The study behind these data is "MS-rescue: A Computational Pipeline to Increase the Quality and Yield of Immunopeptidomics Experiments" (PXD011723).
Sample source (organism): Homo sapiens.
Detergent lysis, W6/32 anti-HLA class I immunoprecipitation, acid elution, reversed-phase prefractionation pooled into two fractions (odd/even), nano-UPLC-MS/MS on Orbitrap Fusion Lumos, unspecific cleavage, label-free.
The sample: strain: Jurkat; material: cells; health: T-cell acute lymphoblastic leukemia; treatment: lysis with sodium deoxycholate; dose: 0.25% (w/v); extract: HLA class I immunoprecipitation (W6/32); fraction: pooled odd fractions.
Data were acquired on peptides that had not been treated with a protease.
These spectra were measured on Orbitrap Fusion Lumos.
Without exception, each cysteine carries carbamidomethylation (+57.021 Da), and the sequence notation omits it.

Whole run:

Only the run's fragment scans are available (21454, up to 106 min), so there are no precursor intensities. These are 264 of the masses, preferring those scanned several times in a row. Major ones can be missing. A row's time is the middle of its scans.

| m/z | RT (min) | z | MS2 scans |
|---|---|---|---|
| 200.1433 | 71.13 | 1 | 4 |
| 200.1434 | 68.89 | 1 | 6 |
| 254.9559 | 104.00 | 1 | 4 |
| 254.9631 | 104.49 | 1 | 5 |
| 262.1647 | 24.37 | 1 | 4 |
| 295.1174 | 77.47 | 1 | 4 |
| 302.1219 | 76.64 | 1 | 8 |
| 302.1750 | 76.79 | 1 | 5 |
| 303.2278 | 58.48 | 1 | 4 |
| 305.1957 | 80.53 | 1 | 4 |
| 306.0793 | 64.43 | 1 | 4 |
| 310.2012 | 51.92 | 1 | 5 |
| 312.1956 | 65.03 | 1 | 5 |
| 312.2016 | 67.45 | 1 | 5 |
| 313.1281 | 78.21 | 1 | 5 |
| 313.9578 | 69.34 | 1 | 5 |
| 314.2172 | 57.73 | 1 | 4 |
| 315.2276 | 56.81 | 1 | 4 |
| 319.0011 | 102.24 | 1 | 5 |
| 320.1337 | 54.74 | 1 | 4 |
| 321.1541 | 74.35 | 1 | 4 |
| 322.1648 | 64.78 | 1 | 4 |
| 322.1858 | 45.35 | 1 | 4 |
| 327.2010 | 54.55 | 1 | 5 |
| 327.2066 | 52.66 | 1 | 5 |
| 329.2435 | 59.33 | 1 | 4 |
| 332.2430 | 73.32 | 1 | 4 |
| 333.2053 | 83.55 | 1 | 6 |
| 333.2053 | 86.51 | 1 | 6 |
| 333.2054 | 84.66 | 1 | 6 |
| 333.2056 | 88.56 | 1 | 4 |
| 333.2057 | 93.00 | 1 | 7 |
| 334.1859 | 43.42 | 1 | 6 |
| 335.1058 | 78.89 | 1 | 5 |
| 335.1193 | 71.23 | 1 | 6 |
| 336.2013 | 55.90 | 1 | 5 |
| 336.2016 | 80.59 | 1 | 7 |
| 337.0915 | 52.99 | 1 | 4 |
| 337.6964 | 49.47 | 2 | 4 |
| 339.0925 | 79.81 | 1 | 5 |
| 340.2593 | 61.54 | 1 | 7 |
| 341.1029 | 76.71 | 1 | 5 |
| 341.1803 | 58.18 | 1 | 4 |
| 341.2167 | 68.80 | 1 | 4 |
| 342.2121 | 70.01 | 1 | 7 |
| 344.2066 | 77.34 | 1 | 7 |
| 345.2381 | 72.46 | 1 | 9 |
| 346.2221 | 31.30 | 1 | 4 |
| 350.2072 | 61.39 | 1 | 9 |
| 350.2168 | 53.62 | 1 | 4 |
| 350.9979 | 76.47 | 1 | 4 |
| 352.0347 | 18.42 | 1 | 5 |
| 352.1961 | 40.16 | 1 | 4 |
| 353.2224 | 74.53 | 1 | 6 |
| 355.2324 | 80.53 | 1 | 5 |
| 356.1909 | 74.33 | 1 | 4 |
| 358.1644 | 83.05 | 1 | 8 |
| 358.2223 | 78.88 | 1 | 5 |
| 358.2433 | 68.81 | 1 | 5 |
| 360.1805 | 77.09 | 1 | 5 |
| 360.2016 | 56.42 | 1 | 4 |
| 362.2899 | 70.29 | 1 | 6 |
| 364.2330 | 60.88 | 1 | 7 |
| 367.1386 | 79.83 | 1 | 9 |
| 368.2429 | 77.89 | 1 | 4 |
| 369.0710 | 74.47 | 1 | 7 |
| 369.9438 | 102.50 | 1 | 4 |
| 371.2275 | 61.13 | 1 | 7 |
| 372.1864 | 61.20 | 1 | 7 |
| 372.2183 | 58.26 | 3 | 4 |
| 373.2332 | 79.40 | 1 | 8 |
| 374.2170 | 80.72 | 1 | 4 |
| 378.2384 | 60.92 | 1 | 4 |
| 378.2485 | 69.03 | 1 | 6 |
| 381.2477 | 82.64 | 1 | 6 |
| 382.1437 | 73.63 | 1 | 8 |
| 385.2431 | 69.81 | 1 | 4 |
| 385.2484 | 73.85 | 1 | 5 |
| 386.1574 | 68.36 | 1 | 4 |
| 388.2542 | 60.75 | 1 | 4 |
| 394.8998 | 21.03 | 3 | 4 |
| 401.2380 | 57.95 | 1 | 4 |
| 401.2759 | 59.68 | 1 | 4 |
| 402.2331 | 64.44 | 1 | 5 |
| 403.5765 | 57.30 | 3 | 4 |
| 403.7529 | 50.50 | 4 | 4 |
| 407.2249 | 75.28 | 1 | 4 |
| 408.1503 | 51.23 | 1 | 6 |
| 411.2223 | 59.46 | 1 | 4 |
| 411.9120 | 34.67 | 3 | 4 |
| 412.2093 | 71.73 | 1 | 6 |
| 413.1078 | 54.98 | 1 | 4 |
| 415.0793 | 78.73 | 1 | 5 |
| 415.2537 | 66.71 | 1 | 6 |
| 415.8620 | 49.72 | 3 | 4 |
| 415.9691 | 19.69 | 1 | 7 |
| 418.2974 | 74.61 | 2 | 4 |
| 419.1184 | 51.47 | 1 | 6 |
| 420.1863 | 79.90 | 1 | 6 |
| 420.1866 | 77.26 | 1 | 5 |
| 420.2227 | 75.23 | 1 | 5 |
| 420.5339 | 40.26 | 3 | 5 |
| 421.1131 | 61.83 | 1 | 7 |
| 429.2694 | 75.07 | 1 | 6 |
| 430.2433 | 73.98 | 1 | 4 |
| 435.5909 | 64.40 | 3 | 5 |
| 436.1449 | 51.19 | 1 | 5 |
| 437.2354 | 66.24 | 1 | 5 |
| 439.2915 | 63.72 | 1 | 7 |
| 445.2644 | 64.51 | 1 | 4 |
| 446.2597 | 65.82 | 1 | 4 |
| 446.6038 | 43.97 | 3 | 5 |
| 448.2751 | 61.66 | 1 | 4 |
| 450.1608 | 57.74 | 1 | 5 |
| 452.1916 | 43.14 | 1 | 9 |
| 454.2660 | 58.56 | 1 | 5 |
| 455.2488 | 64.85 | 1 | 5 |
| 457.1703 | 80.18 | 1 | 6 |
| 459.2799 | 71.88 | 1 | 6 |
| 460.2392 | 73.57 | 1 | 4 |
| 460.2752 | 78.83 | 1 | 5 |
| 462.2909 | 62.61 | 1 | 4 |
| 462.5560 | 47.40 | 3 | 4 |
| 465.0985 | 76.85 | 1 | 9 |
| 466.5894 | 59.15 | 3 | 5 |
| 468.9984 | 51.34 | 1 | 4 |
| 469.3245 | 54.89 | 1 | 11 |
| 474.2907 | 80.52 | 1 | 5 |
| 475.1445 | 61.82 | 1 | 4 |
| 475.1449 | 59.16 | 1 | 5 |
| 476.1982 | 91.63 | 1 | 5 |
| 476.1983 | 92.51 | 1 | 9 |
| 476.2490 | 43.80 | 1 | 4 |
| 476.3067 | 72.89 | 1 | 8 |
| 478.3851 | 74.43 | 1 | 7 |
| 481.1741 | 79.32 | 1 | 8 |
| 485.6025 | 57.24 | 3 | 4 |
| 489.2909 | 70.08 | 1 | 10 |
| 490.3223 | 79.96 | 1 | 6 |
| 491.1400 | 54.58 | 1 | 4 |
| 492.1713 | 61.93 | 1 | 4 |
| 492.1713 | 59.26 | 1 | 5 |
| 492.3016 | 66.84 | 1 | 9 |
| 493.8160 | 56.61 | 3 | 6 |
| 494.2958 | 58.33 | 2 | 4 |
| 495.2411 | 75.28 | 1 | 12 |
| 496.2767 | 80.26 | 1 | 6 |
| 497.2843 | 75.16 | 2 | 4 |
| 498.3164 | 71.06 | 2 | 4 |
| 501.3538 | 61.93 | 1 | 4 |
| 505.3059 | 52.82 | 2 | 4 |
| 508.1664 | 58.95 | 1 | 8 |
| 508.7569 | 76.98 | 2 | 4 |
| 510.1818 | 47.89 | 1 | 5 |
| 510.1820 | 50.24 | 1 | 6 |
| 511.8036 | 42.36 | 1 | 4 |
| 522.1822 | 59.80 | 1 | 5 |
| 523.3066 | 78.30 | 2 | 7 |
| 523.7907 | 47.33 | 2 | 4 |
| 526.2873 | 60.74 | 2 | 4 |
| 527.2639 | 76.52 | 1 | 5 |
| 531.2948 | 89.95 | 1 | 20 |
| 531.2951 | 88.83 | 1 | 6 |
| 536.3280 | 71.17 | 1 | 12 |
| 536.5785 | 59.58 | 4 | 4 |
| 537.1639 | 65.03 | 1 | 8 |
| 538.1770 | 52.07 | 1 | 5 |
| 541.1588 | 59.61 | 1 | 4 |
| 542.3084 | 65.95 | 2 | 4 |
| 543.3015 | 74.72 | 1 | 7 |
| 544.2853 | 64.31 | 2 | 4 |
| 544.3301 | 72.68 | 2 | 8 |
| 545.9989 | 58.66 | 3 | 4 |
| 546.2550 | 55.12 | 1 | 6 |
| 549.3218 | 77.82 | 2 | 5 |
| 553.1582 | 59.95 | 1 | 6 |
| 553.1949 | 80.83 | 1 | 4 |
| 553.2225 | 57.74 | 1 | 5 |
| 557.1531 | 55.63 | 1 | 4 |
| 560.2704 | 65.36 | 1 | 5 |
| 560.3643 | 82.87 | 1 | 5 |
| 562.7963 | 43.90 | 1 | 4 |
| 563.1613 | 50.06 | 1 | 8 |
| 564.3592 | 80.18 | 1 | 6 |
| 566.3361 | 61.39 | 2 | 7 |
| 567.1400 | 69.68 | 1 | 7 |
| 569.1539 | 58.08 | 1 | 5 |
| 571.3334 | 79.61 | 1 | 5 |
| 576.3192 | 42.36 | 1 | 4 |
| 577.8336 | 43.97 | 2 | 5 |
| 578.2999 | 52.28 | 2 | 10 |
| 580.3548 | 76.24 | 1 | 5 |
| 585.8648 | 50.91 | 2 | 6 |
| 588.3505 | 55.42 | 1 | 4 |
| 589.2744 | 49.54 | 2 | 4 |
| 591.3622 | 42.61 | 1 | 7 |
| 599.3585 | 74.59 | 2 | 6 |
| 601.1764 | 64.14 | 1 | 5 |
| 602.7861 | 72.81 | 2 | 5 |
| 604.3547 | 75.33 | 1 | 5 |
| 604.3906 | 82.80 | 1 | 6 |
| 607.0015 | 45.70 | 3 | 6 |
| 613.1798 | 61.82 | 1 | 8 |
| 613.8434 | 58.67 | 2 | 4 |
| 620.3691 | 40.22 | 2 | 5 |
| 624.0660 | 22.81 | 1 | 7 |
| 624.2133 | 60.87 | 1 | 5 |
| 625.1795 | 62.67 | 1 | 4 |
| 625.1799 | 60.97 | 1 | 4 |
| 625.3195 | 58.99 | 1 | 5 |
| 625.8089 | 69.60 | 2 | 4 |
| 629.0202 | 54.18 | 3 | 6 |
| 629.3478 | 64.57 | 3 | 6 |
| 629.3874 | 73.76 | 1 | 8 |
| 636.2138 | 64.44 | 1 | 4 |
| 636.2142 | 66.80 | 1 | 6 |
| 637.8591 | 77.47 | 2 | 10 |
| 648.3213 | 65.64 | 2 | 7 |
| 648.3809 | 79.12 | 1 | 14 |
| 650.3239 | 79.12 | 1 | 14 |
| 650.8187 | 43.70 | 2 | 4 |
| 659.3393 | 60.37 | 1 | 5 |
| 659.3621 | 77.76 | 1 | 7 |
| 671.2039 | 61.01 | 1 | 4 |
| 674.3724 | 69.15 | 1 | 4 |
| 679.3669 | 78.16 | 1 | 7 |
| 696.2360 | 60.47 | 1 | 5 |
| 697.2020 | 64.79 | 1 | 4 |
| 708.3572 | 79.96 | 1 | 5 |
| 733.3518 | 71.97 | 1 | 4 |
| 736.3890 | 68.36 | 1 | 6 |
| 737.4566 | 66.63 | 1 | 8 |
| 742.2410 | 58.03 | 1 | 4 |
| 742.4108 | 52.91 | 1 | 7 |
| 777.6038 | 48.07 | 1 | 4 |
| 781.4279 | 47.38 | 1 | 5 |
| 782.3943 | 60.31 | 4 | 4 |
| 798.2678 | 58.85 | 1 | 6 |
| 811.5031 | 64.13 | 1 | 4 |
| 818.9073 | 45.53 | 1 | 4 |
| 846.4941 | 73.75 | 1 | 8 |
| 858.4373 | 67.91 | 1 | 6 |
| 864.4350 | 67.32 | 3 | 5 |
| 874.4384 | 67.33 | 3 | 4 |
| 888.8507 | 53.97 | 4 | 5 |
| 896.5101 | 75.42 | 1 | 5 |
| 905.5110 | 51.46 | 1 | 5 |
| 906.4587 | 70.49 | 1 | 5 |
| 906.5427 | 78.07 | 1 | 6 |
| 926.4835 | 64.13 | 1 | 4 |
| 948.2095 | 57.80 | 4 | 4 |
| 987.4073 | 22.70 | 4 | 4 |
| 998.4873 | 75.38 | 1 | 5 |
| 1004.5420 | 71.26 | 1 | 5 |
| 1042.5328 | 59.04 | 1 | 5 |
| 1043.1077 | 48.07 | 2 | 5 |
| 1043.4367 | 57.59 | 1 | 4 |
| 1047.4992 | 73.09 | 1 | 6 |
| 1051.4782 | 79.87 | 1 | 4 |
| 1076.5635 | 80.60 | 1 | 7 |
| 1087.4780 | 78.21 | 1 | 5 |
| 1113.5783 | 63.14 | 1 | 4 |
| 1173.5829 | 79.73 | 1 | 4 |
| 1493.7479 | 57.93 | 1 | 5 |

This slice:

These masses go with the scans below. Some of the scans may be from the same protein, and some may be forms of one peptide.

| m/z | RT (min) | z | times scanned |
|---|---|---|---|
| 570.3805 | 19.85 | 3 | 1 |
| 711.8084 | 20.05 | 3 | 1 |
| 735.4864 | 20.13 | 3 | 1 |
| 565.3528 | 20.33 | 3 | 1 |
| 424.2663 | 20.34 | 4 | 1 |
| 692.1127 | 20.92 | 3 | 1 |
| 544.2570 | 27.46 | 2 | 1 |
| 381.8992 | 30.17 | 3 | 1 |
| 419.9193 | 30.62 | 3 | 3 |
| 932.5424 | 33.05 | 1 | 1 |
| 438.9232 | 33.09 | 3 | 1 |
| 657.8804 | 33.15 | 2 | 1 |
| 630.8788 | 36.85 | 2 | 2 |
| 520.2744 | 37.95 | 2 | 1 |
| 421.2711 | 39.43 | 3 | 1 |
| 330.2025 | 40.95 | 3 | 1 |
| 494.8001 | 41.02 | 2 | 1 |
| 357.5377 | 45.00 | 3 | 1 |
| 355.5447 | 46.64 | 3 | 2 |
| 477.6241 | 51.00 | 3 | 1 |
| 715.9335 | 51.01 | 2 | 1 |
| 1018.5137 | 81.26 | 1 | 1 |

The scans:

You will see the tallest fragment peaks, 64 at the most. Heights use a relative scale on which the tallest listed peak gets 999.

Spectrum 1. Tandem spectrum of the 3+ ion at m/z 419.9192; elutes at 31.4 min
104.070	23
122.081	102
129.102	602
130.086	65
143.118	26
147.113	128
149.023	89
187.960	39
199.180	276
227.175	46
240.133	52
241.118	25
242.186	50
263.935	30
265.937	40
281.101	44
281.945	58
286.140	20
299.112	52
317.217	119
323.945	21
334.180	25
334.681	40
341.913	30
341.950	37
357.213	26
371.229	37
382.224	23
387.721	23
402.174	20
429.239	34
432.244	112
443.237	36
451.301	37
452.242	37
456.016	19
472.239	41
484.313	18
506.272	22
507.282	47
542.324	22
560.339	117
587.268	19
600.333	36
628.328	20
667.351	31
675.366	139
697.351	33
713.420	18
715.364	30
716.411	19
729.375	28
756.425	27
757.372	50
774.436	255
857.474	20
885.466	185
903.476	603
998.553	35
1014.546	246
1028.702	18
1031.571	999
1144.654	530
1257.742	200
Assigned peaks: 129.10 (y1-H2O), 130.09 (y1-NH3), 147.11 (y1), 199.18 (a2), 227.18 (b2), 242.19 (y2-H2O), 286.14 (internal-DGL), 317.22 (y3), 357.21 (internal-KEV), 371.23 (internal-IKE), 382.22 (y10^3), 387.72 (y7^2), 432.24 (y4), 443.24 (y8-H2O^2), 452.24 (y8^2), 472.24 (internal-KEVD), 484.31 (b4), 507.28 (y9-H2O^2), 542.32 (y5-H2O), 560.34 (y5), 675.37 (y6), 756.43 (y7-H2O), 774.44 (y7), 885.47 (y8-H2O), 903.48 (y8), 998.55 (b9), 1014.55 (y9-NH3), 1031.57 (y9), 1144.65 (y10), 1257.74 (precursor)
Best candidate: IIKEVDKDGLK
Confidence in the match: firm
From: E3 ubiquitin-protein ligase UBR4 (UBR4, Q5T4S7)

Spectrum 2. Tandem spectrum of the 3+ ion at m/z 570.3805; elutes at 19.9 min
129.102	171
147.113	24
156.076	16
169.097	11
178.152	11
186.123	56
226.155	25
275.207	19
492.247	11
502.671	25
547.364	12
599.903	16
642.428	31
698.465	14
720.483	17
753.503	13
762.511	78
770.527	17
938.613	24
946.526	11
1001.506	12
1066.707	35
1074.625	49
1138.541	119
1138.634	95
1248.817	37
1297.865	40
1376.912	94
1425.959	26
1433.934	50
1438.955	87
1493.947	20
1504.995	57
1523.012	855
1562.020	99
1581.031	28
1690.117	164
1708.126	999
Assigned peaks: 129.10 (y1-H2O), 147.11 (y1), 275.21 (y2), 547.36 (b11^2), 1438.96 (y14)
Best candidate: AAKPKAAKAKKAAAKKK
Confidence in the match: fair
Also possible: KAAKPKAAKAKKAAAKK, speculative
From: Histone H1.5 (H1-5, P16401), if the peptide is right

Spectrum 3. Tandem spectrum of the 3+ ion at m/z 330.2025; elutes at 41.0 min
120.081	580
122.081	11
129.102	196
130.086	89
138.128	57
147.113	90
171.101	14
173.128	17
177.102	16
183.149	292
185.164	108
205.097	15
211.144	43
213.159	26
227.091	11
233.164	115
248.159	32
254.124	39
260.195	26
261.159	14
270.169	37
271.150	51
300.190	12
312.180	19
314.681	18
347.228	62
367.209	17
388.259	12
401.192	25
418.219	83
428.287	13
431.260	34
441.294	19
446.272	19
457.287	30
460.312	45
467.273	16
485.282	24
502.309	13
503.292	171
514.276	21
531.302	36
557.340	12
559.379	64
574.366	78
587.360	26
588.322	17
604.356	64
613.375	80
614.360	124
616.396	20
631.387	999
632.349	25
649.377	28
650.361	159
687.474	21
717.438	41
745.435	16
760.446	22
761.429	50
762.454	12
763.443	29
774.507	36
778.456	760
Assigned peaks: 120.08 (Imm-F), 129.10 (y1-H2O), 130.09 (y1-NH3), 147.11 (y1), 177.10 (internal-FG-CO), 183.15 (a2), 205.10 (internal-FG), 211.14 (b2), 233.16 (internal-LF-CO), 248.16 (y2), 261.16 (internal-LF), 271.15 (internal-GGR), 314.68 (b6^2), 418.22 (internal-FGGR), 446.27 (y8^2), 557.34 (y5-NH3), 574.37 (y5), 613.38 (y6-H2O), 614.36 (y6-NH3), 631.39 (y6), 760.45 (y7-H2O), 761.43 (y7-NH3), 778.46 (y7)
Best candidate: PLFGGRLTK
Confidence in the match: firm
From: ATP-binding cassette sub-family D member 3 (ABCD3, P28288)

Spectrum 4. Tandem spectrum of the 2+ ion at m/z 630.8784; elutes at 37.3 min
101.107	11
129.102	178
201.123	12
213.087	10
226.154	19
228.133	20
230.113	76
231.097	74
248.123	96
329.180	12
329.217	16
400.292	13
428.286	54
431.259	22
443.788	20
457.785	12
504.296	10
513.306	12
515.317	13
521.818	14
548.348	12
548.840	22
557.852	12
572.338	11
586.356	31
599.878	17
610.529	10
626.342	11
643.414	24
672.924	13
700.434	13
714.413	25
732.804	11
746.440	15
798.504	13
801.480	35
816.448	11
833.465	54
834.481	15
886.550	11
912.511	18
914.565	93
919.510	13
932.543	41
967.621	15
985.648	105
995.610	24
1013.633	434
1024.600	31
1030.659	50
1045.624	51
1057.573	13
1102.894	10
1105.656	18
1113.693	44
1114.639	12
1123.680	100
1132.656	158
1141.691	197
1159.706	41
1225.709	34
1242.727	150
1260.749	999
Assigned peaks: 101.11 (a1), 201.12 (internal-SL), 228.13 (internal-VQ), 230.11 (y2-H2O), 231.10 (y2-NH3), 248.12 (y2), 329.18 (y3-H2O), 329.22 (b3), 400.29 (a4), 428.29 (b4), 457.79 (b9^2), 515.32 (b5), 643.41 (b6), 700.43 (b7), 746.44 (y7), 801.48 (b8), 816.45 (y8-NH3), 833.47 (y8), 914.57 (b9), 932.54 (y9), 1013.63 (b10), 1045.62 (y10), 1113.69 (a11), 1114.64 (y11-H2O), 1123.68 (b11-H2O), 1132.66 (y11), 1141.69 (b11), 1260.75 (precursor)
Best candidate: KSLVSKGTLVQT
Confidence in the match: firm
From: Histone H1.5 (H1-5, P16401) (or a close relative)

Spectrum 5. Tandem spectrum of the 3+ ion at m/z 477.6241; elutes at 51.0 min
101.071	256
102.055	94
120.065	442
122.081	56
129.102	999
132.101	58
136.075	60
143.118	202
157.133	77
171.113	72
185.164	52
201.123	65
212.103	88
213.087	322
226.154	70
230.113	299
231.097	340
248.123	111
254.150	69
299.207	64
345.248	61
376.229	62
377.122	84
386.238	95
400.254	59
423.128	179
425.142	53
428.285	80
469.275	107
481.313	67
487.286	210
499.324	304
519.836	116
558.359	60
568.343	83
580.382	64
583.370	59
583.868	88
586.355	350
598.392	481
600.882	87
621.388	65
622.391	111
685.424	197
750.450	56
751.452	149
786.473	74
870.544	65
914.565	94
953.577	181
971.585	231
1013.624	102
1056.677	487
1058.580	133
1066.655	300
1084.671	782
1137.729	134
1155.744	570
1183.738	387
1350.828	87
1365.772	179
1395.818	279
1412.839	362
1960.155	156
Assigned peaks: 101.07 (Imm-Q), 102.06 (y1-H2O), 120.07 (y1), 143.12 (a2), 171.11 (b2), 201.12 (internal-SL), 230.11 (y2-H2O), 231.10 (y2-NH3), 248.12 (y2), 299.21 (b3), 386.24 (b4), 400.25 (internal-KGTL), 428.29 (internal-KSLV), 481.31 (b5-H2O), 499.32 (b5), 580.38 (b6-H2O), 583.37 (b12-H2O^2), 598.39 (b6), 685.42 (b7), 870.54 (b9), 953.58 (b10-H2O), 971.59 (b10), 1056.68 (a11), 1066.66 (b11-H2O), 1084.67 (b11), 1155.74 (a12), 1183.74 (b12)
Best candidate: GLKSLVSKGTLVQT
Confidence in the match: tentative
Also possible: GIKSLVSKGTLVQT, tentative
From: Histone H1.5 (H1-5, P16401) (or a close relative)

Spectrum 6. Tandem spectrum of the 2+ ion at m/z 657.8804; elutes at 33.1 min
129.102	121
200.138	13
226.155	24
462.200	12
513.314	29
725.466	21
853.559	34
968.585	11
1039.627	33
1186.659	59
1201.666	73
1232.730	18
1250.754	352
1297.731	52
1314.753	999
Assigned peaks: 462.20 (b4), 513.31 (y4), 725.47 (y6), 853.56 (y7), 968.59 (y8), 1039.63 (y9), 1186.66 (y10), 1314.75 (precursor)
Best candidate: KM[+15.9949]ADKVLPQRI
Confidence in the match: good
From: SWI/SNF-related matrix-associated actin-dependent regulator of chromatin subfamily D member 2 (SMARCD2, Q92925)

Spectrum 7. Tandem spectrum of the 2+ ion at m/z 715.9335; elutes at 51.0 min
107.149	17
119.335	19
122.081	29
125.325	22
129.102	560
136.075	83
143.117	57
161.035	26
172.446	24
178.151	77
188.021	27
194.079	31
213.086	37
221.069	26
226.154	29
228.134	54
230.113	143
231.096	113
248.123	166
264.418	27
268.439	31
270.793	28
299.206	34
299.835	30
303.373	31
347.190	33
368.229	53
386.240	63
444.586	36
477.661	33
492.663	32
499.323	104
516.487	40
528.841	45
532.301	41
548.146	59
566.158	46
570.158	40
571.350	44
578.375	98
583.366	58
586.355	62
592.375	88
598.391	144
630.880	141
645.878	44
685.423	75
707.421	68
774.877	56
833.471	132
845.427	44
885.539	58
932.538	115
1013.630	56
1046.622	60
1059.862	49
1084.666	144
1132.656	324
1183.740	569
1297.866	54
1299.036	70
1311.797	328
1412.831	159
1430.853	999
Assigned peaks: 143.12 (a2), 228.13 (internal-VQ), 230.11 (y2-H2O), 231.10 (y2-NH3), 248.12 (y2), 299.21 (b3), 347.19 (y3), 368.23 (b4-H2O), 386.24 (b4), 499.32 (b5), 583.37 (b12-H2O^2), 592.38 (b12^2), 598.39 (b6), 630.88 (y12^2), 685.42 (b7), 707.42 (precursor-NH3^2), 833.47 (y8), 932.54 (y9), 1084.67 (b11), 1132.66 (y11), 1183.74 (b12), 1311.80 (b13), 1430.85 (precursor)
Best candidate: GLKSLVSKGTLVQT
Confidence in the match: tentative
Also possible: GIKSLVSKGTLVQT, tentative
From: Histone H1.5 (H1-5, P16401) (or a close relative)

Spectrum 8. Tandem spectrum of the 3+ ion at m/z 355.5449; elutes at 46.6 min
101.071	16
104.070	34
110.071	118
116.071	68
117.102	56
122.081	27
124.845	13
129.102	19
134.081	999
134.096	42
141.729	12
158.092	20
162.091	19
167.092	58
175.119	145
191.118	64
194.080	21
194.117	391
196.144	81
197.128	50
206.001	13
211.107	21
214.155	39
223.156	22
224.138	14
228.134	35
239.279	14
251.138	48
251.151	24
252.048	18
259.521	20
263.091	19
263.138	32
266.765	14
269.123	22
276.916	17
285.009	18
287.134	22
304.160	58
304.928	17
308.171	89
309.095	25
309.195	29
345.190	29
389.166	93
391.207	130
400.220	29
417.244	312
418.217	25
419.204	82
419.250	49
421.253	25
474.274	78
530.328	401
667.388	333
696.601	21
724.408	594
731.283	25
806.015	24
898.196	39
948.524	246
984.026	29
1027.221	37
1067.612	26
Assigned peaks: 101.07 (Imm-Q), 110.07 (Imm-H), 158.09 (y1-NH3), 175.12 (y1), 211.11 (b2-NH3), 223.16 (internal-HI-CO), 228.13 (b2), 251.15 (internal-HI), 287.13 (y2-NH3), 304.16 (y2), 308.17 (internal-LGH), 400.22 (y3-NH3), 417.24 (y3), 419.25 (y7^2), 421.25 (internal-LGHI), 474.27 (y8-H2O^2), 530.33 (y4), 667.39 (y5), 724.41 (y6), 948.52 (y8-NH3)
Best candidate: VQLGHILER
Confidence in the match: firm
From: ATP-binding cassette sub-family D member 3 (ABCD3, P28288)

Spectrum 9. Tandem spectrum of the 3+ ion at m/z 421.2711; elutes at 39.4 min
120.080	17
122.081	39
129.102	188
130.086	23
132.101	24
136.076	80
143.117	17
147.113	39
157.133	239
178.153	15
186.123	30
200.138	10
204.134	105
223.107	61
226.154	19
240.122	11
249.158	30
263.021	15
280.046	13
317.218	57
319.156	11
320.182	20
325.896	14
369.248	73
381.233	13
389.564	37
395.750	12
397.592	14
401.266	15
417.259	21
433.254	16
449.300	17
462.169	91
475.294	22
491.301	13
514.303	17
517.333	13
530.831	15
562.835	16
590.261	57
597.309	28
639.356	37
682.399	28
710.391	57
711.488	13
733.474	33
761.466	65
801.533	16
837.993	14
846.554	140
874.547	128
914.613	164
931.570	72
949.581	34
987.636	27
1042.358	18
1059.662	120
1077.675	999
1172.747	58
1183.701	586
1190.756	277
Assigned peaks: 129.10 (y1-H2O), 130.09 (y1-NH3), 136.08 (Imm-Y), 147.11 (y1), 157.13 (a2), 186.12 (y2-H2O), 204.13 (y2), 317.22 (y3), 397.59 (y10^3), 401.27 (y7^2), 433.25 (internal-YLR), 449.30 (y8-NH3^2), 517.33 (y5), 530.83 (y9-NH3^2), 801.53 (y7), 914.61 (y8), 1059.66 (y9-H2O), 1077.68 (y9), 1172.75 (y10-H2O), 1190.76 (y10)
Best candidate: ALYLRKTVLGK
Confidence in the match: firm
From: Piezo-type mechanosensitive ion channel component 1 (PIEZO1, Q92508) (or a close relative)

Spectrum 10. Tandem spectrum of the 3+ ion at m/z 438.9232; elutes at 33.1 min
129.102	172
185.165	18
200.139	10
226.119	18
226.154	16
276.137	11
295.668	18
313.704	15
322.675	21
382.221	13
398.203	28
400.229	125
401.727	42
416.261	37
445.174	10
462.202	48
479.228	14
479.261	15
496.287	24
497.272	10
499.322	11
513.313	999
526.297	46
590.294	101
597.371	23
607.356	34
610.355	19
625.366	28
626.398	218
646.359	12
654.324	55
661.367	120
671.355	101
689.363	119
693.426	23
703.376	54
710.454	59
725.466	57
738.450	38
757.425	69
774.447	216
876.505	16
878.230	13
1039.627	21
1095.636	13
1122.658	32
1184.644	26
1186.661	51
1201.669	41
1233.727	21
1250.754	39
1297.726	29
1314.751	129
The same neutral mass as scan 6, in a different charge state and at about the same time. The peaks in common include that scan's b4, y4, y6, y9 and y10.
Assigned peaks: 226.12 (internal-PQ), 276.14 (b2), 313.70 (y5^2), 382.22 (internal-PQR), 398.20 (b4-CH4SO), 401.73 (b7^2), 416.26 (y3), 445.17 (b4-NH3), 462.20 (b4), 496.29 (y4-NH3), 513.31 (y4), 526.30 (b5-CH4SO), 590.29 (b5), 625.37 (b6-CH4SO), 626.40 (y5), 661.37 (a6), 671.36 (b6-H2O), 689.36 (b6), 725.47 (y6), 738.45 (b7-CH4SO), 1039.63 (y9), 1122.66 (y10-CH4SO), 1186.66 (y10), 1314.75 (precursor)
Best candidate: KM[+15.9949]ADKVLPQRI
Confidence in the match: firm
From: SWI/SNF-related matrix-associated actin-dependent regulator of chromatin subfamily D member 2 (SMARCD2, Q92925)

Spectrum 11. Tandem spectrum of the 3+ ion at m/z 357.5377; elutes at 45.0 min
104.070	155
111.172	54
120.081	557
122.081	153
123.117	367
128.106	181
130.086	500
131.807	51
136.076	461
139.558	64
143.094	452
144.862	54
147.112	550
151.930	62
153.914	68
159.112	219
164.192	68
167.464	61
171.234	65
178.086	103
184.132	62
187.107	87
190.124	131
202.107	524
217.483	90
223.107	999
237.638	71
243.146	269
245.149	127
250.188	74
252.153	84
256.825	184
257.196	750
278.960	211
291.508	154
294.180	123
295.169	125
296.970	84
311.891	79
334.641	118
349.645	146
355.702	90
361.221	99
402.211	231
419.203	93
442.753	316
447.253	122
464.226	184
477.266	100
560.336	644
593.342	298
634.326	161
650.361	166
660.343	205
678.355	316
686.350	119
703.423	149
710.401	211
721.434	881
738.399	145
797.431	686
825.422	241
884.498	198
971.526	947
Assigned peaks: 120.08 (Imm-F), 130.09 (y1-NH3), 136.08 (Imm-Y), 147.11 (y1), 159.11 (a2), 187.11 (b2), 294.18 (y2), 361.22 (y6^2), 442.75 (y7^2), 464.23 (internal-SYGR), 477.27 (y8-H2O^2), 703.42 (y6-H2O), 721.43 (y6), 884.50 (y7), 971.53 (y8)
Best candidate: VSYGRLTFK
Confidence in the match: firm
From: Glutamate dehydrogenase 2, mitochondrial (GLUD2, P49448) (or a close relative)

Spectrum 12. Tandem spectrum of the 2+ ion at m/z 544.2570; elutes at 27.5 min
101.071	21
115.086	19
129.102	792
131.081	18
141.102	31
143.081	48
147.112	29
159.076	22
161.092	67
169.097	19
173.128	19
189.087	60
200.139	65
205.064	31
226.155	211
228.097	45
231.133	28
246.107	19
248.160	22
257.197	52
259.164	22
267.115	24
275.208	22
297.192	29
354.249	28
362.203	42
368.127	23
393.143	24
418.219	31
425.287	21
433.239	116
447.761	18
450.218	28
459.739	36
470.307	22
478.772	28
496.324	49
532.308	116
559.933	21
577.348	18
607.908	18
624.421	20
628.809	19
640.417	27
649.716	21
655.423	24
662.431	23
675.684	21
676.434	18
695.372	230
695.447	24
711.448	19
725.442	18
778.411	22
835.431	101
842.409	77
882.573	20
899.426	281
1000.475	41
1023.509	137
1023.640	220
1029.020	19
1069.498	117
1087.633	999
Assigned peaks: 129.10 (y1-H2O), 147.11 (y1), 161.09 (a2), 189.09 (b2), 228.10 (b3-H2O), 231.13 (y2-NH3), 246.11 (b3), 248.16 (y2), 362.20 (y3), 368.13 (internal-GM[+15.9949]Y), 393.14 (b4), 418.22 (y8-CH4SO^2), 433.24 (y4), 450.22 (y8^2), 532.31 (y5), 695.37 (y6), 778.41 (y7-CH4SO), 835.43 (y8-CH4SO), 842.41 (y7), 899.43 (y8), 1000.48 (y9)
Best candidate: STGM[+15.9949]YVANTK
Confidence in the match: firm
From: E3 ubiquitin-protein ligase UBR4 (UBR4, Q5T4S7)

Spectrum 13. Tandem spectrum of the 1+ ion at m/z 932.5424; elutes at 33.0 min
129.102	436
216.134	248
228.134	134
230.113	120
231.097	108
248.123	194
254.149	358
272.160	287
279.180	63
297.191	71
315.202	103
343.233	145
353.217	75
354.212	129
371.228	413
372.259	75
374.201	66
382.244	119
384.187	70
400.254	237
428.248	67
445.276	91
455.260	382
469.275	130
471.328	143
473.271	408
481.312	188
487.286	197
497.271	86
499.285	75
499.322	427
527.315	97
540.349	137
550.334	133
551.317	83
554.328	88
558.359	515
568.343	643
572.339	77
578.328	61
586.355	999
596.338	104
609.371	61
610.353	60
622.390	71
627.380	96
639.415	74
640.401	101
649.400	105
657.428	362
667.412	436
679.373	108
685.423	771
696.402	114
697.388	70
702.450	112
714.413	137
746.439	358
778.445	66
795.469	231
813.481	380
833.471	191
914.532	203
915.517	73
Relative to scan 4, this peptide measures about 328.21 Da lighter. The peaks in common include scan 4's y2, y7 and y8. Moved by the same mass: scan 4's b6 to 315.20 (b3 here), b8 to 473.27 (b5 here), b9 to 586.36 (b6 here), b10 to 685.42 (b7 here), b11 to 813.48 (b8 here).
Assigned peaks: 216.13 (internal-SK), 228.13 (internal-VQ), 230.11 (y2-H2O), 248.12 (y2), 254.15 (internal-GTL-H2O), 272.16 (internal-GTL), 315.20 (b3), 354.21 (b4-H2O), 371.23 (internal-GTLV), 374.20 (internal-SKGT), 400.25 (internal-KGTL), 445.28 (a5), 455.26 (b5-H2O), 473.27 (b5), 558.36 (a6), 568.34 (b6-H2O), 586.36 (b6), 657.43 (a7), 667.41 (b7-H2O), 685.42 (b7), 746.44 (y7), 795.47 (b8-H2O), 813.48 (b8), 833.47 (y8), 914.53 (precursor-H2O), 915.52 (precursor-NH3)
Best candidate: VSKGTLVQT
Confidence in the match: firm
From: Histone H1.5 (H1-5, P16401) (or a close relative)

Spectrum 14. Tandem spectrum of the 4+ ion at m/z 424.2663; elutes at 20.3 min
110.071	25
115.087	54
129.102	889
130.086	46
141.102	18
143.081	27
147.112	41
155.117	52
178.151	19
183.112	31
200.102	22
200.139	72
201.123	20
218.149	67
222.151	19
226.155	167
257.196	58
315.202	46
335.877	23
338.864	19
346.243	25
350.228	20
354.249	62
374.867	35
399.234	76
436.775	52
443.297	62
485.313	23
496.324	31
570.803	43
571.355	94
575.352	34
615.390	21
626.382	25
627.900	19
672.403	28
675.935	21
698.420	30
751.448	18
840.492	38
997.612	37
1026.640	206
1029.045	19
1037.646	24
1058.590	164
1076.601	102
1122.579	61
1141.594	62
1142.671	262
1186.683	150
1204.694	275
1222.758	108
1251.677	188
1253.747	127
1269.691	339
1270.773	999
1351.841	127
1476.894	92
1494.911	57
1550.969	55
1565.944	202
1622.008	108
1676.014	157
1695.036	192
Assigned peaks: 183.11 (b2-NH3), 200.14 (b2), 201.12 (y2-NH3), 218.15 (y2), 222.15 (y4^2), 346.24 (y3), 399.23 (b5), 443.30 (y4), 575.35 (y12-H2O^2), 626.38 (b14^2), 672.40 (y7), 840.49 (y9), 1476.89 (b16), 1494.91 (y16), 1565.94 (y17)
Best candidate: KAGAAKAKKPAGATPKKA
Confidence in the match: good
From: Histone H1.5 (H1-5, P16401)

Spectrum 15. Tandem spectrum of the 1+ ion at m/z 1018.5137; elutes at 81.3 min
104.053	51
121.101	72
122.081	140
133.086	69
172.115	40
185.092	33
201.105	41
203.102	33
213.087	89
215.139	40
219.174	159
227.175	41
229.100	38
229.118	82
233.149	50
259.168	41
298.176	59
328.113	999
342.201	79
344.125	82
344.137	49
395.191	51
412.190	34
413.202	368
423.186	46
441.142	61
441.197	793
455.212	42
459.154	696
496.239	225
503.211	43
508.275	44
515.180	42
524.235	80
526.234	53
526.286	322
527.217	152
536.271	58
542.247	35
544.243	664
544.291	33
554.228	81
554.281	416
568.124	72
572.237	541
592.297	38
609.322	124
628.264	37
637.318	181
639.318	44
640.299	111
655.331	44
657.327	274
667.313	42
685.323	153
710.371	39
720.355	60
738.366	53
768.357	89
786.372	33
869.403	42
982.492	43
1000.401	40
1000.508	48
Assigned peaks: 104.05 (Imm-M), 201.11 (a2), 215.14 (y2-H2O), 229.10 (b2), 233.15 (y2), 328.11 (internal-PDD), 342.20 (internal-DLL), 344.13 (b3), 441.14 (b4-H2O), 441.20 (internal-PDDL), 459.15 (b4), 544.24 (a5), 554.23 (b5-H2O), 554.28 (internal-PDDLL), 572.24 (b5), 655.33 (internal-PDDLLT), 657.33 (a6), 667.31 (b6-H2O), 685.32 (b6), 768.36 (b7-H2O), 786.37 (b7), 869.40 (b8-H2O), 1000.51 (precursor-H2O)
Best candidate: MPDDLLTTL
Confidence in the match: firm
From: Cyclic AMP-dependent transcription factor ATF-4 (ATF4, P18848)

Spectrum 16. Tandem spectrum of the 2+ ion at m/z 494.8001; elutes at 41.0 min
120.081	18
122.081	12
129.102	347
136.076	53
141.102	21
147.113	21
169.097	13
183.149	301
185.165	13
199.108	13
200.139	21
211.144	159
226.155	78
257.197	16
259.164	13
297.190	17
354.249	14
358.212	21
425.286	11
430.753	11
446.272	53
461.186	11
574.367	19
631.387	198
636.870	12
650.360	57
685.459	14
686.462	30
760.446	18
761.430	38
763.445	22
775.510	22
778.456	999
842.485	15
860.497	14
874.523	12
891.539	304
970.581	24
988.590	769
The same neutral mass as scan 3, in a different charge state and at about the same time. Recurring here: that scan's b2, y1, y5, y6, y7 and y8^2.
Assigned peaks: 120.08 (Imm-F), 129.10 (y1-H2O), 147.11 (y1), 183.15 (a2), 211.14 (b2), 358.21 (b3), 446.27 (y8^2), 574.37 (y5), 631.39 (y6), 760.45 (y7-H2O), 761.43 (y7-NH3), 778.46 (y7), 842.49 (b8), 891.54 (y8), 988.59 (precursor)
Best candidate: PLFGGRLTK
Confidence in the match: firm
From: ATP-binding cassette sub-family D member 3 (ABCD3, P28288)

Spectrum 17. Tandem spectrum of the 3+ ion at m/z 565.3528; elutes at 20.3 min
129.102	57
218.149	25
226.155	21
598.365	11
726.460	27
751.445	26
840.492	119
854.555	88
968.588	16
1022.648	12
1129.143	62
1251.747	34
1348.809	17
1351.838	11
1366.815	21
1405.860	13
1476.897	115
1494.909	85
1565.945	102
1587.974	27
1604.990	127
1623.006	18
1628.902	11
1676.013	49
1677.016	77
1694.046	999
Same neutral mass as scan 14, in a different charge state and at about the same time. The peaks in common include that scan's b16, y2, y9, y16 and y17.
Assigned peaks: 218.15 (y2), 598.37 (b7), 726.46 (b8), 840.49 (y9), 854.56 (b9), 968.59 (y10), 1022.65 (b11), 1251.75 (b14), 1348.81 (b15), 1476.90 (b16), 1494.91 (y16), 1565.95 (y17), 1587.97 (b17-NH3), 1604.99 (b17), 1694.05 (precursor)
Best candidate: KAGAAKAKKPAGATPKKA
Confidence in the match: firm
From: Histone H1.5 (H1-5, P16401)

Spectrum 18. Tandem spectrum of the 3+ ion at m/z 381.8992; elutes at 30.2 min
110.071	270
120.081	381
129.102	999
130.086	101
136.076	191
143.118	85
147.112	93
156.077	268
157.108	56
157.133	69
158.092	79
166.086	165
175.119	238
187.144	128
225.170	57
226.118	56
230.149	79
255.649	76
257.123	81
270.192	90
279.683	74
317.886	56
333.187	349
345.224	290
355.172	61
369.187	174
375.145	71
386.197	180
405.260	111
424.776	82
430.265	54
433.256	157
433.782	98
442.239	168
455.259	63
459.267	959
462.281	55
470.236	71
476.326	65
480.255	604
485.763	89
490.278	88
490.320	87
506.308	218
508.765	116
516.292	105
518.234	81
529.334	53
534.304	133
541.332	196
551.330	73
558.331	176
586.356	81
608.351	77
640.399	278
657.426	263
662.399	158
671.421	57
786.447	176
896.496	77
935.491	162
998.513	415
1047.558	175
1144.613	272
Assigned peaks: 157.11 (y1-H2O), 158.09 (y1-NH3), 175.12 (y1), 230.15 (b2), 270.19 (y2-H2O), 345.22 (y3), 442.24 (y4-NH3), 455.26 (b4-H2O), 459.27 (y4), 558.33 (y5), 586.36 (b5), 671.42 (y6), 786.45 (y7)
Best candidate: KTKDIVNGLR
Confidence in the match: firm
From: F-actin-capping protein subunit beta (CAPZB, P47756)

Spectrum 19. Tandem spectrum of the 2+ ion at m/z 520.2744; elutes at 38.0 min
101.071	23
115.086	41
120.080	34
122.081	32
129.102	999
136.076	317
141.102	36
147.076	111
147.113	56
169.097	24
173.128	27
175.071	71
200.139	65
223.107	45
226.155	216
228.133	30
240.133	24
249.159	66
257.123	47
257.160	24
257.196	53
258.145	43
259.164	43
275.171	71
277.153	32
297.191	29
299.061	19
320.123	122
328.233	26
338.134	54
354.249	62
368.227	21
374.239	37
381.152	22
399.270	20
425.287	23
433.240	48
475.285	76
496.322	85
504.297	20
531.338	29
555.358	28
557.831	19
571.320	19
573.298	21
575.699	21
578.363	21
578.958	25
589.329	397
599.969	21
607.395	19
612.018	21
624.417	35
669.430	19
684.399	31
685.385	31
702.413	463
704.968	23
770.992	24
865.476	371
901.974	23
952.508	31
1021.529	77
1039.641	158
Assigned peaks: 101.07 (Imm-Q), 129.10 (y1-H2O), 136.08 (Imm-Y), 147.08 (a2), 147.11 (y1), 175.07 (b2), 200.14 (internal-LN-CO), 228.13 (internal-LN), 249.16 (internal-YL-CO), 257.16 (y2-H2O), 258.15 (y2-NH3), 275.17 (y2), 277.15 (internal-YL), 320.12 (b3-H2O), 338.13 (b3), 374.24 (y3), 433.24 (y7^2), 475.29 (y4), 571.32 (y5-H2O), 589.33 (y5), 684.40 (y6-H2O), 685.39 (y6-NH3), 702.41 (y6), 865.48 (y7), 952.51 (y8)
Best candidate: SSYLNTVQK
Confidence in the match: firm
From: Kelch-like protein 28 (KLHL28, Q9NXS3)

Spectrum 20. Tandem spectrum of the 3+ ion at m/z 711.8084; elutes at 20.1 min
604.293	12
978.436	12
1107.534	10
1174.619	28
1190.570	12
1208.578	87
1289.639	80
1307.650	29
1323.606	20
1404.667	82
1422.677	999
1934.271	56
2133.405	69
Assigned peaks: 1934.27 (y19), 2133.41 (precursor)
Best candidate: AKPKAAKPKAAKAKKAAAKKK
Confidence in the match: tentative
From: Histone H1.5 (H1-5, P16401), if the peptide is right

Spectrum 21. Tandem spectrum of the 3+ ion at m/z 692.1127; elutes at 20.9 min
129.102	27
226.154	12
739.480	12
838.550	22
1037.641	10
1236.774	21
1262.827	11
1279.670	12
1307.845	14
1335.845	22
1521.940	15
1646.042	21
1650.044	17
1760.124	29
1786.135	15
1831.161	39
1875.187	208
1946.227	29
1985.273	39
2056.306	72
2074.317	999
Assigned peaks: 129.10 (b2^2), 226.15 (y2-H2O), 739.48 (y7), 838.55 (y8), 1037.64 (b10), 1236.77 (b12), 1262.83 (y12), 1307.85 (a13), 1335.85 (b13), 1646.04 (y16), 1760.12 (b17), 1831.16 (b18), 1946.23 (y19), 2074.32 (precursor)
Best candidate: KKATKSPAKPKAVKPKAAKP
Confidence in the match: good

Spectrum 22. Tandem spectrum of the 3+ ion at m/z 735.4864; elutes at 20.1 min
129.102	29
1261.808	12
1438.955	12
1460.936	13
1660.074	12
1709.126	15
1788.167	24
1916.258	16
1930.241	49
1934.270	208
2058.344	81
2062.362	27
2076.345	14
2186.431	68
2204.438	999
Assigned peaks: 129.10 (y1-H2O), 1261.81 (b13), 1438.96 (y14), 1460.94 (b15), 1660.07 (b17), 1709.13 (y17), 1930.24 (b20), 1934.27 (y19), 2058.34 (b21), 2062.36 (y20), 2204.44 (precursor)
Best candidate: AAKPKAAKPKAAKAKKAAAKKK
Confidence in the match: fair
Also possible: KAAKPKAAKPKAAKAKKAAAKK, speculative
From: Histone H1.5 (H1-5, P16401), if the peptide is right

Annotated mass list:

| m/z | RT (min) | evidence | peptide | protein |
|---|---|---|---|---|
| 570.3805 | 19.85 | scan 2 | AAKPKAAKAKKAAAKKK (uncertain) | H1-5, if the peptide is right |
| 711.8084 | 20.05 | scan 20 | AKPKAAKPKAAKAKKAAAKKK (uncertain) | H1-5, if the peptide is right |
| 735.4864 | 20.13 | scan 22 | AAKPKAAKPKAAKAKKAAAKKK (uncertain) | H1-5, if the peptide is right |
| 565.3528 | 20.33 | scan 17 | KAGAAKAKKPAGATPKKA | H1-5 |
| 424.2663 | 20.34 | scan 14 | KAGAAKAKKPAGATPKKA | H1-5 |
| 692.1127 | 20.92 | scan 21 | KKATKSPAKPKAVKPKAAKP | - |
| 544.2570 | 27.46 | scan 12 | STGM[+15.9949]YVANTK | UBR4 |
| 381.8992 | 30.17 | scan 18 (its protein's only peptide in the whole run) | KTKDIVNGLR | CAPZB (rests on one peptide) |
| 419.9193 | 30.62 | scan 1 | IIKEVDKDGLK | UBR4 |
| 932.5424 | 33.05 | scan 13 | VSKGTLVQT | H1-5 (or a close relative) |
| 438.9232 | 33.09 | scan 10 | KM[+15.9949]ADKVLPQRI | SMARCD2 |
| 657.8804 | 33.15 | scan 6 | KM[+15.9949]ADKVLPQRI | SMARCD2 |
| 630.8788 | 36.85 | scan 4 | KSLVSKGTLVQT | H1-5 (or a close relative) |
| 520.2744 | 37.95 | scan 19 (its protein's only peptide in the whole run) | SSYLNTVQK | KLHL28 (rests on one peptide) |
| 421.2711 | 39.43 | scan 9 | ALYLRKTVLGK | PIEZO1 (or a close relative) |
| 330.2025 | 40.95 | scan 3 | PLFGGRLTK | ABCD3 |
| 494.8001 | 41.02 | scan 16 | PLFGGRLTK | ABCD3 |
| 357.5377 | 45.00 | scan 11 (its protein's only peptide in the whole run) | VSYGRLTFK | GLUD2 (or a close relative) (rests on one peptide) |
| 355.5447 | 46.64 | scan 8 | VQLGHILER | ABCD3 |
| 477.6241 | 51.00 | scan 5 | GLKSLVSKGTLVQT (I or L uncertain) | H1-5 (or a close relative) |
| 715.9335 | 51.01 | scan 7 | GLKSLVSKGTLVQT (I or L uncertain) | H1-5 (or a close relative) |
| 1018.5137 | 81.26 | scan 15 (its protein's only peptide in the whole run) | MPDDLLTTL | ATF4 (rests on one peptide) |

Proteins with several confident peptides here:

- Scans 1 and 12: 2 peptides of E3 ubiquitin-protein ligase UBR4 (UBR4, Q5T4S7). These scans cover residues 689-699 and 2323-2332 of its 5183 residues.
- Scans 3, 8 and 16: 2 peptides of ATP-binding cassette sub-family D member 3 (ABCD3, P28288). These scans cover residues 491-499 and 549-557 of its 659 residues.
- Scans 4, 5, 7, 13, 14 and 17: 4 peptides of Histone H1.5 (H1-5, P16401). These scans cover residues 86-99 and 125-142 of its 226 residues. 3 of the peptides could also come from a close relative. Scans 2, 20 and 22 may belong here too.